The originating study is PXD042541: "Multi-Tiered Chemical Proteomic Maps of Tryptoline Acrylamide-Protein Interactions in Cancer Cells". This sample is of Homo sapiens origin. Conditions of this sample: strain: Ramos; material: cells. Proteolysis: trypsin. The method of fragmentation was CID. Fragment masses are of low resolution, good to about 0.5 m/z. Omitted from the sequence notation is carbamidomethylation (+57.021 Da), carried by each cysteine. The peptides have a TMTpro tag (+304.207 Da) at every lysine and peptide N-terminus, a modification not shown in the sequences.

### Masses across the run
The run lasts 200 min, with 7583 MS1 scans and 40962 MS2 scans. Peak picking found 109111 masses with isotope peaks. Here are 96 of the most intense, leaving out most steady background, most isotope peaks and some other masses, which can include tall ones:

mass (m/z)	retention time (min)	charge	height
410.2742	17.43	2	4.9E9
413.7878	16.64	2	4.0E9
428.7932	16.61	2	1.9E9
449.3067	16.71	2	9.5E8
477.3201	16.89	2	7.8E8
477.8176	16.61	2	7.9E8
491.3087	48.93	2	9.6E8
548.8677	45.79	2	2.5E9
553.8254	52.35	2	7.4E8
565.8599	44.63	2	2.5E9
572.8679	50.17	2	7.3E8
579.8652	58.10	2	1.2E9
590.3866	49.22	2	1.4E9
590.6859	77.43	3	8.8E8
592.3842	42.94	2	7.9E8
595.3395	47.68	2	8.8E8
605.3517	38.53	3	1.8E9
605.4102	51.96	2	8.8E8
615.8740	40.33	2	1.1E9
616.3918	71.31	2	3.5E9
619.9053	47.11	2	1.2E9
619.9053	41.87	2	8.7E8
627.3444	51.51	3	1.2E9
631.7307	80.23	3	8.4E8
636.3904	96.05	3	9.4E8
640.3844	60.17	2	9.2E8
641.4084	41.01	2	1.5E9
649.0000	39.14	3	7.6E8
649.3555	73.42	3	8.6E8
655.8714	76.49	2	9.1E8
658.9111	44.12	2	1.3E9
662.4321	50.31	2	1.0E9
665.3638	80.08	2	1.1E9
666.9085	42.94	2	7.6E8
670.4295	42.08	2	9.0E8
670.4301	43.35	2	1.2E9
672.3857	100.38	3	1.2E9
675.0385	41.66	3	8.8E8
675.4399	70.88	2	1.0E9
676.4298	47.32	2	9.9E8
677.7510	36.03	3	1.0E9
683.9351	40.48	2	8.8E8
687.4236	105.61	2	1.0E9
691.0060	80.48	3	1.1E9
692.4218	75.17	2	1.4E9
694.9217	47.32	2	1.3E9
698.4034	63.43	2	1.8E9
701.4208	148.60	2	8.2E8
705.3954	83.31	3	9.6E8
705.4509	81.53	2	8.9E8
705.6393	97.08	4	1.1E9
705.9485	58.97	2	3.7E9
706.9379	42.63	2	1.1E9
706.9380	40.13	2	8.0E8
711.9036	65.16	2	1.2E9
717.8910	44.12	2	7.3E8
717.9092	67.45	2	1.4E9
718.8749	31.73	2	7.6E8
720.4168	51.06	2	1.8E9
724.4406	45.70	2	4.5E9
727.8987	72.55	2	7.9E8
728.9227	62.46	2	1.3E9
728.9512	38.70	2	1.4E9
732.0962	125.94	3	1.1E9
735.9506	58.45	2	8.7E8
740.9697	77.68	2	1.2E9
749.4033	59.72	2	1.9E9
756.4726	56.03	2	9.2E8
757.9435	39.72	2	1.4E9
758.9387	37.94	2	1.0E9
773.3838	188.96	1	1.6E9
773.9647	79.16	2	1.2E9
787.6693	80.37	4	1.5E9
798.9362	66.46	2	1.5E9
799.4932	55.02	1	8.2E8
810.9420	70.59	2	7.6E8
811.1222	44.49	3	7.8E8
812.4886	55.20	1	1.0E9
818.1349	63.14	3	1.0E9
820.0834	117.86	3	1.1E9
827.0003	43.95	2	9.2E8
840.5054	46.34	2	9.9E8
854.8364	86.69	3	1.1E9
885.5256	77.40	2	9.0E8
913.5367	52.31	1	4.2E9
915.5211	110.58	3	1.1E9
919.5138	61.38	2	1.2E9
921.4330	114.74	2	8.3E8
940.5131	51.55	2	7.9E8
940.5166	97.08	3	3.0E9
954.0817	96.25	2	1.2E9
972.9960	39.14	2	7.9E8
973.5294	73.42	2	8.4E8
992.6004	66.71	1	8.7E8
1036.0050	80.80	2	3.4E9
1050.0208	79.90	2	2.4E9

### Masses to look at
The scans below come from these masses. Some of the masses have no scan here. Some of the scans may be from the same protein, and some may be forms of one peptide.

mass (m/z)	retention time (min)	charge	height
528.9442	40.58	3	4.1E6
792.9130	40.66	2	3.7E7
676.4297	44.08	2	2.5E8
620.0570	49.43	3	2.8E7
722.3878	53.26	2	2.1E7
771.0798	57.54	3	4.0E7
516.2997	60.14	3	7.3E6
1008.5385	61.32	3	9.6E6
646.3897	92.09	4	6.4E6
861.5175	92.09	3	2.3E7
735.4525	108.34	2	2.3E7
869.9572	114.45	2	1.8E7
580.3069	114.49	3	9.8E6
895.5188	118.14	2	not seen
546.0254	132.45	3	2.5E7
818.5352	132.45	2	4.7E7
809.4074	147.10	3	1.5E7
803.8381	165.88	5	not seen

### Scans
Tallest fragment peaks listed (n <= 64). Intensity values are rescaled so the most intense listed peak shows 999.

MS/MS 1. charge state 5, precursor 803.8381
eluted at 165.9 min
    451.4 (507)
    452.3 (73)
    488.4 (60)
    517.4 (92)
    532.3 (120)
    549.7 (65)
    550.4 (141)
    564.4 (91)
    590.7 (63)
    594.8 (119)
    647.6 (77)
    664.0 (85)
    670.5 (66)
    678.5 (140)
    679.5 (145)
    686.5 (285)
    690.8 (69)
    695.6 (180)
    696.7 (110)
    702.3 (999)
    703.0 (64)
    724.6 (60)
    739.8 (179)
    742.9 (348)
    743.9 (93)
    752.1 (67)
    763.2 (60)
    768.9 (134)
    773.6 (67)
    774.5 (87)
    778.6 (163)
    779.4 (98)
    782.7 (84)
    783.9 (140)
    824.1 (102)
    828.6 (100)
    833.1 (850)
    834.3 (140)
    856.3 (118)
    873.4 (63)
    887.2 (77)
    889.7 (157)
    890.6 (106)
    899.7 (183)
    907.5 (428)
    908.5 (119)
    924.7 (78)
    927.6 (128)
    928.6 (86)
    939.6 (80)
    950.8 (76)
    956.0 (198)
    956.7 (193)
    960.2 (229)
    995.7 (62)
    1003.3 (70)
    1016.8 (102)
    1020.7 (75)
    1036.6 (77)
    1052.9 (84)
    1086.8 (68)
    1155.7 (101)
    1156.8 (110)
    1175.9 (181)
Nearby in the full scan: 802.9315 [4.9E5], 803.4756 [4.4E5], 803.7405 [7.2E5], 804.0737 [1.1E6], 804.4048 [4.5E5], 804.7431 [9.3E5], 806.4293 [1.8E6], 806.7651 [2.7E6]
Matched peaks: 451.4 is y1 | 564.4 is y2 | 678.5 is y3 | 782.7 is y12^2 | 899.7 is y14^2 | 956.0 is y15^2 | 1175.9 is y19^2 | 833.1 is b10^2 | 1052.9 is b14^2 | 452.3 is y1 isotope
Rank 1: KEPVGDDESVPENVLSFDDLTADALANLK as its M+1 isotope (0.85)

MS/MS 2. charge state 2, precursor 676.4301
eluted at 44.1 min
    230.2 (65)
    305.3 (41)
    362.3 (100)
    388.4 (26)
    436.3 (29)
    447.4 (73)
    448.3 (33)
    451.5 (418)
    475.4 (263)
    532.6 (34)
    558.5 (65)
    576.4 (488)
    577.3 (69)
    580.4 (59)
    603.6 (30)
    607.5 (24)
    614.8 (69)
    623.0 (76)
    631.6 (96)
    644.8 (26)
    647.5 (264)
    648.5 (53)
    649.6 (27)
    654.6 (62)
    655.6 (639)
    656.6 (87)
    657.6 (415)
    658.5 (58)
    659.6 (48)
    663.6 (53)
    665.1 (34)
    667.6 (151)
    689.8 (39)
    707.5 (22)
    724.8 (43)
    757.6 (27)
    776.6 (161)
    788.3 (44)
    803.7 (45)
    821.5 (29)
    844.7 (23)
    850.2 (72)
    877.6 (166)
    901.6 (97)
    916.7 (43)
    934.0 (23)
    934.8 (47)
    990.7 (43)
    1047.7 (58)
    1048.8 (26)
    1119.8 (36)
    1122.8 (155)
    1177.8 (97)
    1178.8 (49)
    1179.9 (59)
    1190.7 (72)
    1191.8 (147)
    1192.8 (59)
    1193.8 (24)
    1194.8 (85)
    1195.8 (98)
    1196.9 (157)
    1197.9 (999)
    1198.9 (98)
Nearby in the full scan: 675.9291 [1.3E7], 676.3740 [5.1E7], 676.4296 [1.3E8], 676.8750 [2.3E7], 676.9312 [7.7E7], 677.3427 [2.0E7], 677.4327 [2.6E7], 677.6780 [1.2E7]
Matched peaks: 451.5 is y1 | 580.4 is y2 | 776.6 is y4 | 877.6 is y5 | 990.7 is y6 | 362.3 is b1 | 475.4 is b2 | 576.4 is b3 | 901.6 is b6 | 558.5 is b3-H2O | 657.6 is b4-H2O | 447.4 is a2 | 647.5 is a4 | 667.6 is parent-H2O^2 | 577.3 is b3 isotope | 658.5 is b4-H2O isotope
Rank 1: GITVPEK (0.60)

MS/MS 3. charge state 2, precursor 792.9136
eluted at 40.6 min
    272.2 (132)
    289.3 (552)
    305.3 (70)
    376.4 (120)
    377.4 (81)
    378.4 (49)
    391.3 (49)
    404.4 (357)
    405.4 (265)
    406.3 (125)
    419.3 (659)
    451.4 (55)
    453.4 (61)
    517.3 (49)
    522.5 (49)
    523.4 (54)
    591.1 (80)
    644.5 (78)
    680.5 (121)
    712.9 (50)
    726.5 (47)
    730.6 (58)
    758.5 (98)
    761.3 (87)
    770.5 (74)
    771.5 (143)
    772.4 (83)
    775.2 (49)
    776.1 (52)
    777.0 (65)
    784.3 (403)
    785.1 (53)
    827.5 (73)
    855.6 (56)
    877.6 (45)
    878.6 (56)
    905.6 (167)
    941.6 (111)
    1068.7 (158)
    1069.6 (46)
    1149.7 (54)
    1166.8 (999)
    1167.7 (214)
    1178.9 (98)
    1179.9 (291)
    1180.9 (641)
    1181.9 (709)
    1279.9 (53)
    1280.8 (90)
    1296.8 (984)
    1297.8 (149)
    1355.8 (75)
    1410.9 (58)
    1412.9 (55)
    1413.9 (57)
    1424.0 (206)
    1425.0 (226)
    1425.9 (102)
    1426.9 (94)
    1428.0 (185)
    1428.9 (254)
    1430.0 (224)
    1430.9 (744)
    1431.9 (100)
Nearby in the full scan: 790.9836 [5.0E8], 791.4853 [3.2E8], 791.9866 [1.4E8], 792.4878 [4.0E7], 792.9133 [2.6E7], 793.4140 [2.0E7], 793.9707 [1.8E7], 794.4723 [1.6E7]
Matched peaks: 289.3 is y2 | 404.4 is y3 | 517.3 is y4 | 680.5 is y5 | 827.5 is y6 | 941.6 is y7 | 1166.8 is y9 | 419.3 is b1 | 644.5 is b3 | 758.5 is b4 | 905.6 is b5 | 1068.7 is b6 | 1181.9 is b7 | 1296.8 is b8 | 1410.9 is b9 | 272.2 is y2-NH3 | 1149.7 is y9-NH3 | 1279.9 is b8-NH3 | 391.3 is a1 | 730.6 is a4 | 877.6 is a5 | 784.3 is parent-H2O^2 | 1167.7 is y9 isotope | 1297.8 is b8 isotope
Rank 1: NPQNFYLDNR (0.99)

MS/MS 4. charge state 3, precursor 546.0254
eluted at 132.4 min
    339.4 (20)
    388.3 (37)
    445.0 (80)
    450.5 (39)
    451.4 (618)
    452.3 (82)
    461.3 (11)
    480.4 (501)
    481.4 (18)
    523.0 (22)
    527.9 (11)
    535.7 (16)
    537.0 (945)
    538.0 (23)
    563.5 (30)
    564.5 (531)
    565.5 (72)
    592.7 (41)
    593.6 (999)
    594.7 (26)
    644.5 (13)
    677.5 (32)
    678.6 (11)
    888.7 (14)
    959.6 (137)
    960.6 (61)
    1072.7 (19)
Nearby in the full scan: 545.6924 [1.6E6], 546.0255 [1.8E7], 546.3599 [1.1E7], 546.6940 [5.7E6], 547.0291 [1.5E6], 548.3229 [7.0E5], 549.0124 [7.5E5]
Matched peaks: 451.4 is y1 | 564.5 is y2 | 677.5 is y3 | 339.4 is y3^2 | 644.5 is b3 | 888.7 is b5 | 445.0 is b5^2 | 959.6 is b6 | 480.4 is b6^2 | 1072.7 is b7 | 537.0 is b7^2 | 593.6 is b8^2 | 452.3 is y1 isotope | 565.5 is y2 isotope | 678.6 is y3 isotope | 960.6 is b6 isotope
Rank 1: LLIDEAILK (0.99)

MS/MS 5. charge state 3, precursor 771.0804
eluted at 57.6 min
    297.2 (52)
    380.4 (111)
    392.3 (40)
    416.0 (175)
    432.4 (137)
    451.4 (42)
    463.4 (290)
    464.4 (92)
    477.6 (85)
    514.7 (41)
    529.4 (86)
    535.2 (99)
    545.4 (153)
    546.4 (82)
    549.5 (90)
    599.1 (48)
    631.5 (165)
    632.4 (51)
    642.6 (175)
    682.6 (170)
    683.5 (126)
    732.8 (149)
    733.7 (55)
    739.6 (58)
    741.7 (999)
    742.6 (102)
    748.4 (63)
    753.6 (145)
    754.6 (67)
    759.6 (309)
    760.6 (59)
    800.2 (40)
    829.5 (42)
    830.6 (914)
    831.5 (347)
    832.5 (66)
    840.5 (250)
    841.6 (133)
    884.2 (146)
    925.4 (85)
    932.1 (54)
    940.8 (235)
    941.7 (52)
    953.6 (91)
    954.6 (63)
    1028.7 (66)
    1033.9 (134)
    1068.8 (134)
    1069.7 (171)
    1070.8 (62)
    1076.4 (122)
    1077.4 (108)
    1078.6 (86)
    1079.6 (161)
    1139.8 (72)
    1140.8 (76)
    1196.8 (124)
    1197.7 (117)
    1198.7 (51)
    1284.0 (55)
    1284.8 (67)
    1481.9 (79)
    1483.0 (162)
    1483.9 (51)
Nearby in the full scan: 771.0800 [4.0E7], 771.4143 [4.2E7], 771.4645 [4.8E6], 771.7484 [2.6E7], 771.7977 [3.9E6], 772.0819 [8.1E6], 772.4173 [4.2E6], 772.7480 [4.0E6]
Matched peaks: 432.4 is y3 | 545.4 is y4 | 682.6 is y5 | 753.6 is y6 | 840.5 is y7 | 953.6 is y8 | 477.6 is y8^2 | 1068.8 is y9 | 535.2 is y9^2 | 1139.8 is y10 | 1196.8 is y11 | 599.1 is y11^2 | 642.6 is y12^2 | 1481.9 is y14 | 741.7 is y14^2 | 925.4 is y18^2 | 392.3 is b1 | 463.4 is b2 | 631.5 is b4 | 759.6 is b5 | 830.6 is b6 | 416.0 is b6^2 | 1028.7 is b8 | 884.2 is b16^2 | 940.8 is b17^2 | 1033.9 is b18^2 | 464.4 is b2 isotope | 632.4 is b4 isotope | 754.6 is y6 isotope | 760.6 is b5 isotope | 831.5 is b6 isotope | 841.6 is y7 isotope | 954.6 is y8 isotope | 1197.7 is y11 isotope
Rank 1: SAPAQAPTSGADLSAHLWAR (0.99)

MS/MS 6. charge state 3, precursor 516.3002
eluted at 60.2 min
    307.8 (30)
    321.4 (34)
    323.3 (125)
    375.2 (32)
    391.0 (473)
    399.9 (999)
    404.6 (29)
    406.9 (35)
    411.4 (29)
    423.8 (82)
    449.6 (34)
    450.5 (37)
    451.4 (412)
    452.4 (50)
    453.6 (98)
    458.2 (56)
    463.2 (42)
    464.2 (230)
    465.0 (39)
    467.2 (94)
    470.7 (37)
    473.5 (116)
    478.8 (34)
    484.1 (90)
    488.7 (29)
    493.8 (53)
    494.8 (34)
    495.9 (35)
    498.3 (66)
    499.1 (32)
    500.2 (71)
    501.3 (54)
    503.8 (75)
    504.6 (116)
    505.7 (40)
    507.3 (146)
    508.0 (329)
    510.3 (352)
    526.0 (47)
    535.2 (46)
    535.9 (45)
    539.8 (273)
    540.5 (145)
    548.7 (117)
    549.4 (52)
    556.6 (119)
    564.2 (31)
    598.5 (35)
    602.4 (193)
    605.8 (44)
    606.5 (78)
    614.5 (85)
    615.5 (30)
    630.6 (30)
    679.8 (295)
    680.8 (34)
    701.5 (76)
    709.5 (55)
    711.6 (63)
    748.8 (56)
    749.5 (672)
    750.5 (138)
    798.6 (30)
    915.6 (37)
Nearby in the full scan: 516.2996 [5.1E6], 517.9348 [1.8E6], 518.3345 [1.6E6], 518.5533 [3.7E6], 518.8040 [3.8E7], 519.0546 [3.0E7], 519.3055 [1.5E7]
Matched peaks: 451.4 is y1 | 614.5 is y2 | 701.5 is y3 | 798.6 is y4 | 399.9 is y4^2 | 602.4 is b3 | 749.5 is b4 | 423.8 is b5^2 | 467.2 is b6^2 | 548.7 is b7^2 | 391.0 is y4-H2O^2 | 539.8 is b7-H2O^2 | 473.5 is y5^2 or b2 | 510.3 is parent-H2O^3 | 452.4 is y1 isotope | 615.5 is y2 isotope | 750.5 is b4 isotope
Rank 1: APEFPSYK (0.95)

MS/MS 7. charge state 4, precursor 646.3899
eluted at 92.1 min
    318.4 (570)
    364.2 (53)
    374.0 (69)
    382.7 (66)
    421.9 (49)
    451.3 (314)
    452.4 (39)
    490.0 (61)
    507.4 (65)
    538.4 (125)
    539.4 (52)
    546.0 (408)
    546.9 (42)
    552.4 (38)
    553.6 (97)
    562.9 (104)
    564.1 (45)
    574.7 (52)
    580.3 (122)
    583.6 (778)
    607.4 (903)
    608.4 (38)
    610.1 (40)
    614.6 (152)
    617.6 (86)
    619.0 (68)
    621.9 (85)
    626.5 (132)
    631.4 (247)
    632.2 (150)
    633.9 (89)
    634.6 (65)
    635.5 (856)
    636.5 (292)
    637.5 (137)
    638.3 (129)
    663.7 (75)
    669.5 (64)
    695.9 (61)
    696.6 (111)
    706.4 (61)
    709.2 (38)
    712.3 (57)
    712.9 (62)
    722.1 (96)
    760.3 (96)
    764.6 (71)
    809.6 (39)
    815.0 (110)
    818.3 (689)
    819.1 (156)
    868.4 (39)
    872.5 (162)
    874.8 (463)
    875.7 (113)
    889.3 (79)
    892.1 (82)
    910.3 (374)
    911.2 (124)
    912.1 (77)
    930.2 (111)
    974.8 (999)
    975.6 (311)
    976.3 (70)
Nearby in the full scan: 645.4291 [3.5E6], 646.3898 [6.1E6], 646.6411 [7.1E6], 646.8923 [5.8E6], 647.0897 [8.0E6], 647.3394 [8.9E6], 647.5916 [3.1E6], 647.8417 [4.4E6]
Matched peaks: 451.3 is y1 | 538.4 is y2 | 635.5 is y3 | 318.4 is y3^2 | 764.6 is y4 | 490.0 is b3^2 | 631.4 is b6^2 | 760.3 is b8^2 | 818.3 is b9^2 | 874.8 is b10^2 | 910.3 is b11^2 | 974.8 is b12^2 | 452.4 is y1 isotope | 539.4 is y2 isotope | 636.5 is y3 isotope
Rank 1: KLQLGIEEDLAEPSK (0.99)

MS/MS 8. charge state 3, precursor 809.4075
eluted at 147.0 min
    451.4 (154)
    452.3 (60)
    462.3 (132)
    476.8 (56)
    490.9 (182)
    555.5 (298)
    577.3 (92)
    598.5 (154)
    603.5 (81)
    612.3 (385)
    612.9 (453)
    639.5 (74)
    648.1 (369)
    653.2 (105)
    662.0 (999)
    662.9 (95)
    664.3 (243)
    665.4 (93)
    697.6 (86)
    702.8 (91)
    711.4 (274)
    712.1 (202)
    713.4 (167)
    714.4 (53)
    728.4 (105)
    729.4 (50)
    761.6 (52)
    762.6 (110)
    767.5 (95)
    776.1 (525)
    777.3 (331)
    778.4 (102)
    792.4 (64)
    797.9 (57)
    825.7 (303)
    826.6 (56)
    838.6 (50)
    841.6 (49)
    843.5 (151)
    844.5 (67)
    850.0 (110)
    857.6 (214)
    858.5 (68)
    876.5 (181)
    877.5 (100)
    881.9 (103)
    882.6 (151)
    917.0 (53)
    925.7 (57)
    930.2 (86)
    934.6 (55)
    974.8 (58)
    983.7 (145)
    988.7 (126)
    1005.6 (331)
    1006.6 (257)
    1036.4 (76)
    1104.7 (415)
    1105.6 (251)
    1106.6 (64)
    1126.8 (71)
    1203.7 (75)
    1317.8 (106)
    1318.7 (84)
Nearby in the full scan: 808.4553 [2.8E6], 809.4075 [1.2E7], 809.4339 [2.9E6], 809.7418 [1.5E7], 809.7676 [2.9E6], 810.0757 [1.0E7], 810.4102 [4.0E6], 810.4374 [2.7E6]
Matched peaks: 462.3 is y3 | 577.3 is y4 | 664.3 is y5 | 876.5 is y7 | 1005.6 is y8 | 1104.7 is y9 | 1203.7 is y10 | 1317.8 is y11 | 792.4 is y13^2 | 850.0 is y14^2 | 728.4 is b3 | 843.5 is b4 | 490.9 is b5^2 | 555.5 is b6^2 | 612.3 is b7^2 | 662.0 is b8^2 | 711.4 is b9^2 | 776.1 is b10^2 | 825.7 is b11^2 | 881.9 is b12^2 | 925.7 is b13^2 | 1126.8 is b16^2 | 665.4 is y5 isotope | 729.4 is b3 isotope | 844.5 is b4 isotope | 877.5 is y7 isotope | 1006.6 is y8 isotope | 1105.6 is y9 isotope | 1318.7 is y11 isotope
Rank 1: FFEDHENVVEVLSDWTR (0.99)

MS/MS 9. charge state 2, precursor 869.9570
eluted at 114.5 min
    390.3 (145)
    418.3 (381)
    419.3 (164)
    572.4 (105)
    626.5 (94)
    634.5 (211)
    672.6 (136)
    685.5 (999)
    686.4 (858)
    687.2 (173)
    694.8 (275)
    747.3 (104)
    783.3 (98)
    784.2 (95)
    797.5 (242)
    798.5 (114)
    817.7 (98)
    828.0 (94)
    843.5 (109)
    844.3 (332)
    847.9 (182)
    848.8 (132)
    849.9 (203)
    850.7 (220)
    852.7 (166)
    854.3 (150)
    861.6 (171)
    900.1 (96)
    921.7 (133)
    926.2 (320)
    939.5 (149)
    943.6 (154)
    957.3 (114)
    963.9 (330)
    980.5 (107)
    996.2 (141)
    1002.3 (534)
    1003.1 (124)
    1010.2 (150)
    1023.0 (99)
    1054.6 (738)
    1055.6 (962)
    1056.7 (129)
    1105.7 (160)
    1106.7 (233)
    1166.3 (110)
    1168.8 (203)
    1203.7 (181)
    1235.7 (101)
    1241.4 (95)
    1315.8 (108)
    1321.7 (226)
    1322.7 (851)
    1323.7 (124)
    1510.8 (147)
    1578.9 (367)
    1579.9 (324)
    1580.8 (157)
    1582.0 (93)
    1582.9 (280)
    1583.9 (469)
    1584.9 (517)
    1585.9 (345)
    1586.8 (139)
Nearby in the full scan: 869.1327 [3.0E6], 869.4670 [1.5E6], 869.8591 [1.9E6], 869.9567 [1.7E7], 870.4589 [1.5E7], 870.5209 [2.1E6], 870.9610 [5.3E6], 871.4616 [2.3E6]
Matched peaks: 572.4 is y4 | 685.5 is y5 | 1105.7 is y9 | 1321.7 is y11 | 418.3 is b1 | 634.5 is b3 | 797.5 is b4 | 939.5 is b6 | 1054.6 is b7 | 390.3 is a1 | 798.5 is b4 isotope
Rank 1: ISEYAADIFYSR (0.99)

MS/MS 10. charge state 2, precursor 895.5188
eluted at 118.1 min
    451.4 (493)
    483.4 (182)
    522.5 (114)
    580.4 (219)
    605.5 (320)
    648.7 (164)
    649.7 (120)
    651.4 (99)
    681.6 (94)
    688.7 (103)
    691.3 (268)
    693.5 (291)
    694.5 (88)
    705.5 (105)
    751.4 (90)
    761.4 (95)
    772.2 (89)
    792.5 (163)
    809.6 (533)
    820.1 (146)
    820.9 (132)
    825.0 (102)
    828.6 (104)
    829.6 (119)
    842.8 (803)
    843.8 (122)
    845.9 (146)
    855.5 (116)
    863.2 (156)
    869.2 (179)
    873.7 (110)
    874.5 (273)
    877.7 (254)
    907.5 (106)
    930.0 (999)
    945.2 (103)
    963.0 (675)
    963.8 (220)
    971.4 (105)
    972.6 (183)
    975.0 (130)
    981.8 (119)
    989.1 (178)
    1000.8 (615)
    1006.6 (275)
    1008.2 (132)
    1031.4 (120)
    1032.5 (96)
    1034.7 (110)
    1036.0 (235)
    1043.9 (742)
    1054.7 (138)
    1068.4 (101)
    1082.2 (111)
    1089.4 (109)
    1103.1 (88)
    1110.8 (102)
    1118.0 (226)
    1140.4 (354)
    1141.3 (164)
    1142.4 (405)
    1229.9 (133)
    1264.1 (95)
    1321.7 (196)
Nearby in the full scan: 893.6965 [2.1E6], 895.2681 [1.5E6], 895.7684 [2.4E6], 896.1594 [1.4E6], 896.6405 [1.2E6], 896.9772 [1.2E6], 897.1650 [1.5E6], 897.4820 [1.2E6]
Matched peaks: none
Rank 1: unassigned

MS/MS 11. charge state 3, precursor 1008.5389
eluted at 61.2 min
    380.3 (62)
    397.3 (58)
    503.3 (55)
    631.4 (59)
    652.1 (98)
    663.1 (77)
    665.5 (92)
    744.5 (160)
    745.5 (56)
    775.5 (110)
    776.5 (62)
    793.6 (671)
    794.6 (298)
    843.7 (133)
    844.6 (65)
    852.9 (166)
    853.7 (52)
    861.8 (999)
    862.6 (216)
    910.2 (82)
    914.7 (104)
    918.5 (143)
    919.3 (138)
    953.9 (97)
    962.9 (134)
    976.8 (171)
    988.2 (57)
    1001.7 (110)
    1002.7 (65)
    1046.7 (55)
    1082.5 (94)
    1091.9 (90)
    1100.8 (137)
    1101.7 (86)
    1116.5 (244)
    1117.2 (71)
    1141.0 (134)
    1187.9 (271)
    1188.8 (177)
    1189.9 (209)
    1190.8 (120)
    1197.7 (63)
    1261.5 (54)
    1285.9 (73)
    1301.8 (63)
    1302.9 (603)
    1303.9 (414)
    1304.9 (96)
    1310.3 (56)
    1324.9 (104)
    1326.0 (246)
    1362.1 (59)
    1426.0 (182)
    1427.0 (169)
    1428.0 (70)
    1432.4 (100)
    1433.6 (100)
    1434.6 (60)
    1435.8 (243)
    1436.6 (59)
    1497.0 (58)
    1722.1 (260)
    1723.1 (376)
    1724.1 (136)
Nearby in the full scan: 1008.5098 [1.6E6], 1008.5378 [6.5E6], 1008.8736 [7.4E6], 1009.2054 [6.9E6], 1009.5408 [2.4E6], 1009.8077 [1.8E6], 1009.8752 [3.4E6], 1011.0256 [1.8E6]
Matched peaks: 631.4 is y5 | 744.5 is y6 | 843.7 is y7 | 914.7 is y8 | 1001.7 is y9 | 1100.8 is y10 | 1187.9 is y11 | 1324.9 is y12 | 663.1 is y12^2 | 1426.0 is y13 | 1497.0 is y14 | 1722.1 is y16 | 861.8 is y16^2 | 918.5 is y17^2 | 1116.5 is y21^2 | 665.5 is b4 | 793.6 is b5 | 1189.9 is b9 | 1302.9 is b10 | 652.1 is b10^2 | 962.9 is b16^2 | 1141.0 is b20^2 | 1261.5 is b22^2 | 1326.0 is b23^2 | 852.9 is y16-H2O^2 | 1285.9 is b10-NH3 | 953.9 is b16-H2O^2 | 1046.7 is b18-H2O^2 | 745.5 is y6 isotope | 794.6 is b5 isotope | 844.6 is y7 isotope | 1002.7 is y9 isotope | 1101.7 is y10 isotope | 1188.8 is y11 isotope | 1190.8 is b9 isotope | 1303.9 is b10 isotope | 1427.0 is y13 isotope
Rank 1: TGTTQPNGQIPQATHSVSAVLQEAQR (0.99)

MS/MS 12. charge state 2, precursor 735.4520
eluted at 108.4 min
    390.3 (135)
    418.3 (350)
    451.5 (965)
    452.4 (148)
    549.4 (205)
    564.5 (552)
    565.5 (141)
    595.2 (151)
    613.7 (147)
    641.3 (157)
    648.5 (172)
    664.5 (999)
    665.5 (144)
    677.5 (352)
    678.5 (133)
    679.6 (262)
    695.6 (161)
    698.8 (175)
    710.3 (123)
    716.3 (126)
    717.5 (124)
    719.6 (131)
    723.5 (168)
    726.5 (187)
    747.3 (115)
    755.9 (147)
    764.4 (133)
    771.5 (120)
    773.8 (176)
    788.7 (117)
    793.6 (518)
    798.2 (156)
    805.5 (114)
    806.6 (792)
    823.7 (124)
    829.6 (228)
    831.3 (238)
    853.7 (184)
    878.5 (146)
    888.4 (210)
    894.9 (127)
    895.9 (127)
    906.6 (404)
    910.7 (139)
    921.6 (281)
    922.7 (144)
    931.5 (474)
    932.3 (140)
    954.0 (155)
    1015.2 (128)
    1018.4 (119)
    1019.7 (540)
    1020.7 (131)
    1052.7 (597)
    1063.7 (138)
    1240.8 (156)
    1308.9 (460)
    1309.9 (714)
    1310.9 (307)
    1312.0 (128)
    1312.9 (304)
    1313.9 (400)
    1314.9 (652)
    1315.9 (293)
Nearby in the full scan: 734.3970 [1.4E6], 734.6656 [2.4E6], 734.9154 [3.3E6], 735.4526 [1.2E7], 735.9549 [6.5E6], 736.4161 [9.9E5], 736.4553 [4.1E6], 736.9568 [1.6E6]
Matched peaks: 451.5 is y1 | 564.5 is y2 | 677.5 is y3 | 806.6 is y4 | 921.6 is y5 | 1052.7 is y6 | 418.3 is b1 | 549.4 is b2 | 664.5 is b3 | 793.6 is b4 | 906.6 is b5 | 1019.7 is b6 | 390.3 is a1 | 726.5 is parent-H2O^2 | 452.4 is y1 isotope | 565.5 is y2 isotope | 665.5 is b3 isotope | 678.5 is y3 isotope | 922.7 is y5 isotope | 1020.7 is b6 isotope
Rank 1: LMDEILK (0.99)

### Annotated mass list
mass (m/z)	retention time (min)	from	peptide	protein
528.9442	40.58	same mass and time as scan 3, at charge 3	NPQNFYLDNR	APBB1IP
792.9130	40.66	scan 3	NPQNFYLDNR	APBB1IP
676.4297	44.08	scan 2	GITVPEK (uncertain)	SARS1, if the peptide is right
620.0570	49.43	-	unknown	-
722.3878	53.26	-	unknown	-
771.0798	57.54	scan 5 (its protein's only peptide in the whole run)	SAPAQAPTSGADLSAHLWAR	NT5DC2 (rests on one peptide)
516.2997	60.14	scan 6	APEFPSYK	USP48
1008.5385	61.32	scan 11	TGTTQPNGQIPQATHSVSAVLQEAQR	APBB1IP
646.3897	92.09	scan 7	KLQLGIEEDLAEPSK	USP48
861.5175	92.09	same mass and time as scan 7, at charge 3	KLQLGIEEDLAEPSK	USP48
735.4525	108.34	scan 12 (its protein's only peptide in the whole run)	LMDEILK	NUS1 (rests on one peptide)
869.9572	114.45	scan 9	ISEYAADIFYSR	USP48
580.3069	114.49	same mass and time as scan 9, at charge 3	ISEYAADIFYSR	USP48
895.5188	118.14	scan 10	unknown	-
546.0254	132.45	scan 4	LLIDEAILK	SARS1
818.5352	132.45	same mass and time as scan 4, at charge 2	LLIDEAILK	SARS1
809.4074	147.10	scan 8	FFEDHENVVEVLSDWTR	APBB1IP
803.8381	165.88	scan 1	KEPVGDDESVPENVLSFDDLTADALANLK as its M+1 isotope	SARS1

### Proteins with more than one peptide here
- Scans 1 and 4: 2 peptides of Serine--tRNA ligase, cytoplasmic (SARS1, P49591). These scans cover residues 71-99 and 108-116 of its 514 residues. Scan 2 may belong here too.
- Scans 3, 8 and 11: 3 peptides of Amyloid beta A4 precursor protein-binding family B member 1-interacting protein (APBB1IP, Q7Z5R6). These scans cover residues 233-249, 269-278 and 460-485 of its 666 residues.
- Scans 6, 7 and 9: 3 peptides of Ubiquitin carboxyl-terminal hydrolase 48 (USP48, Q86UV5). These scans cover residues 381-395, 530-541 and 682-689 of its 1035 residues.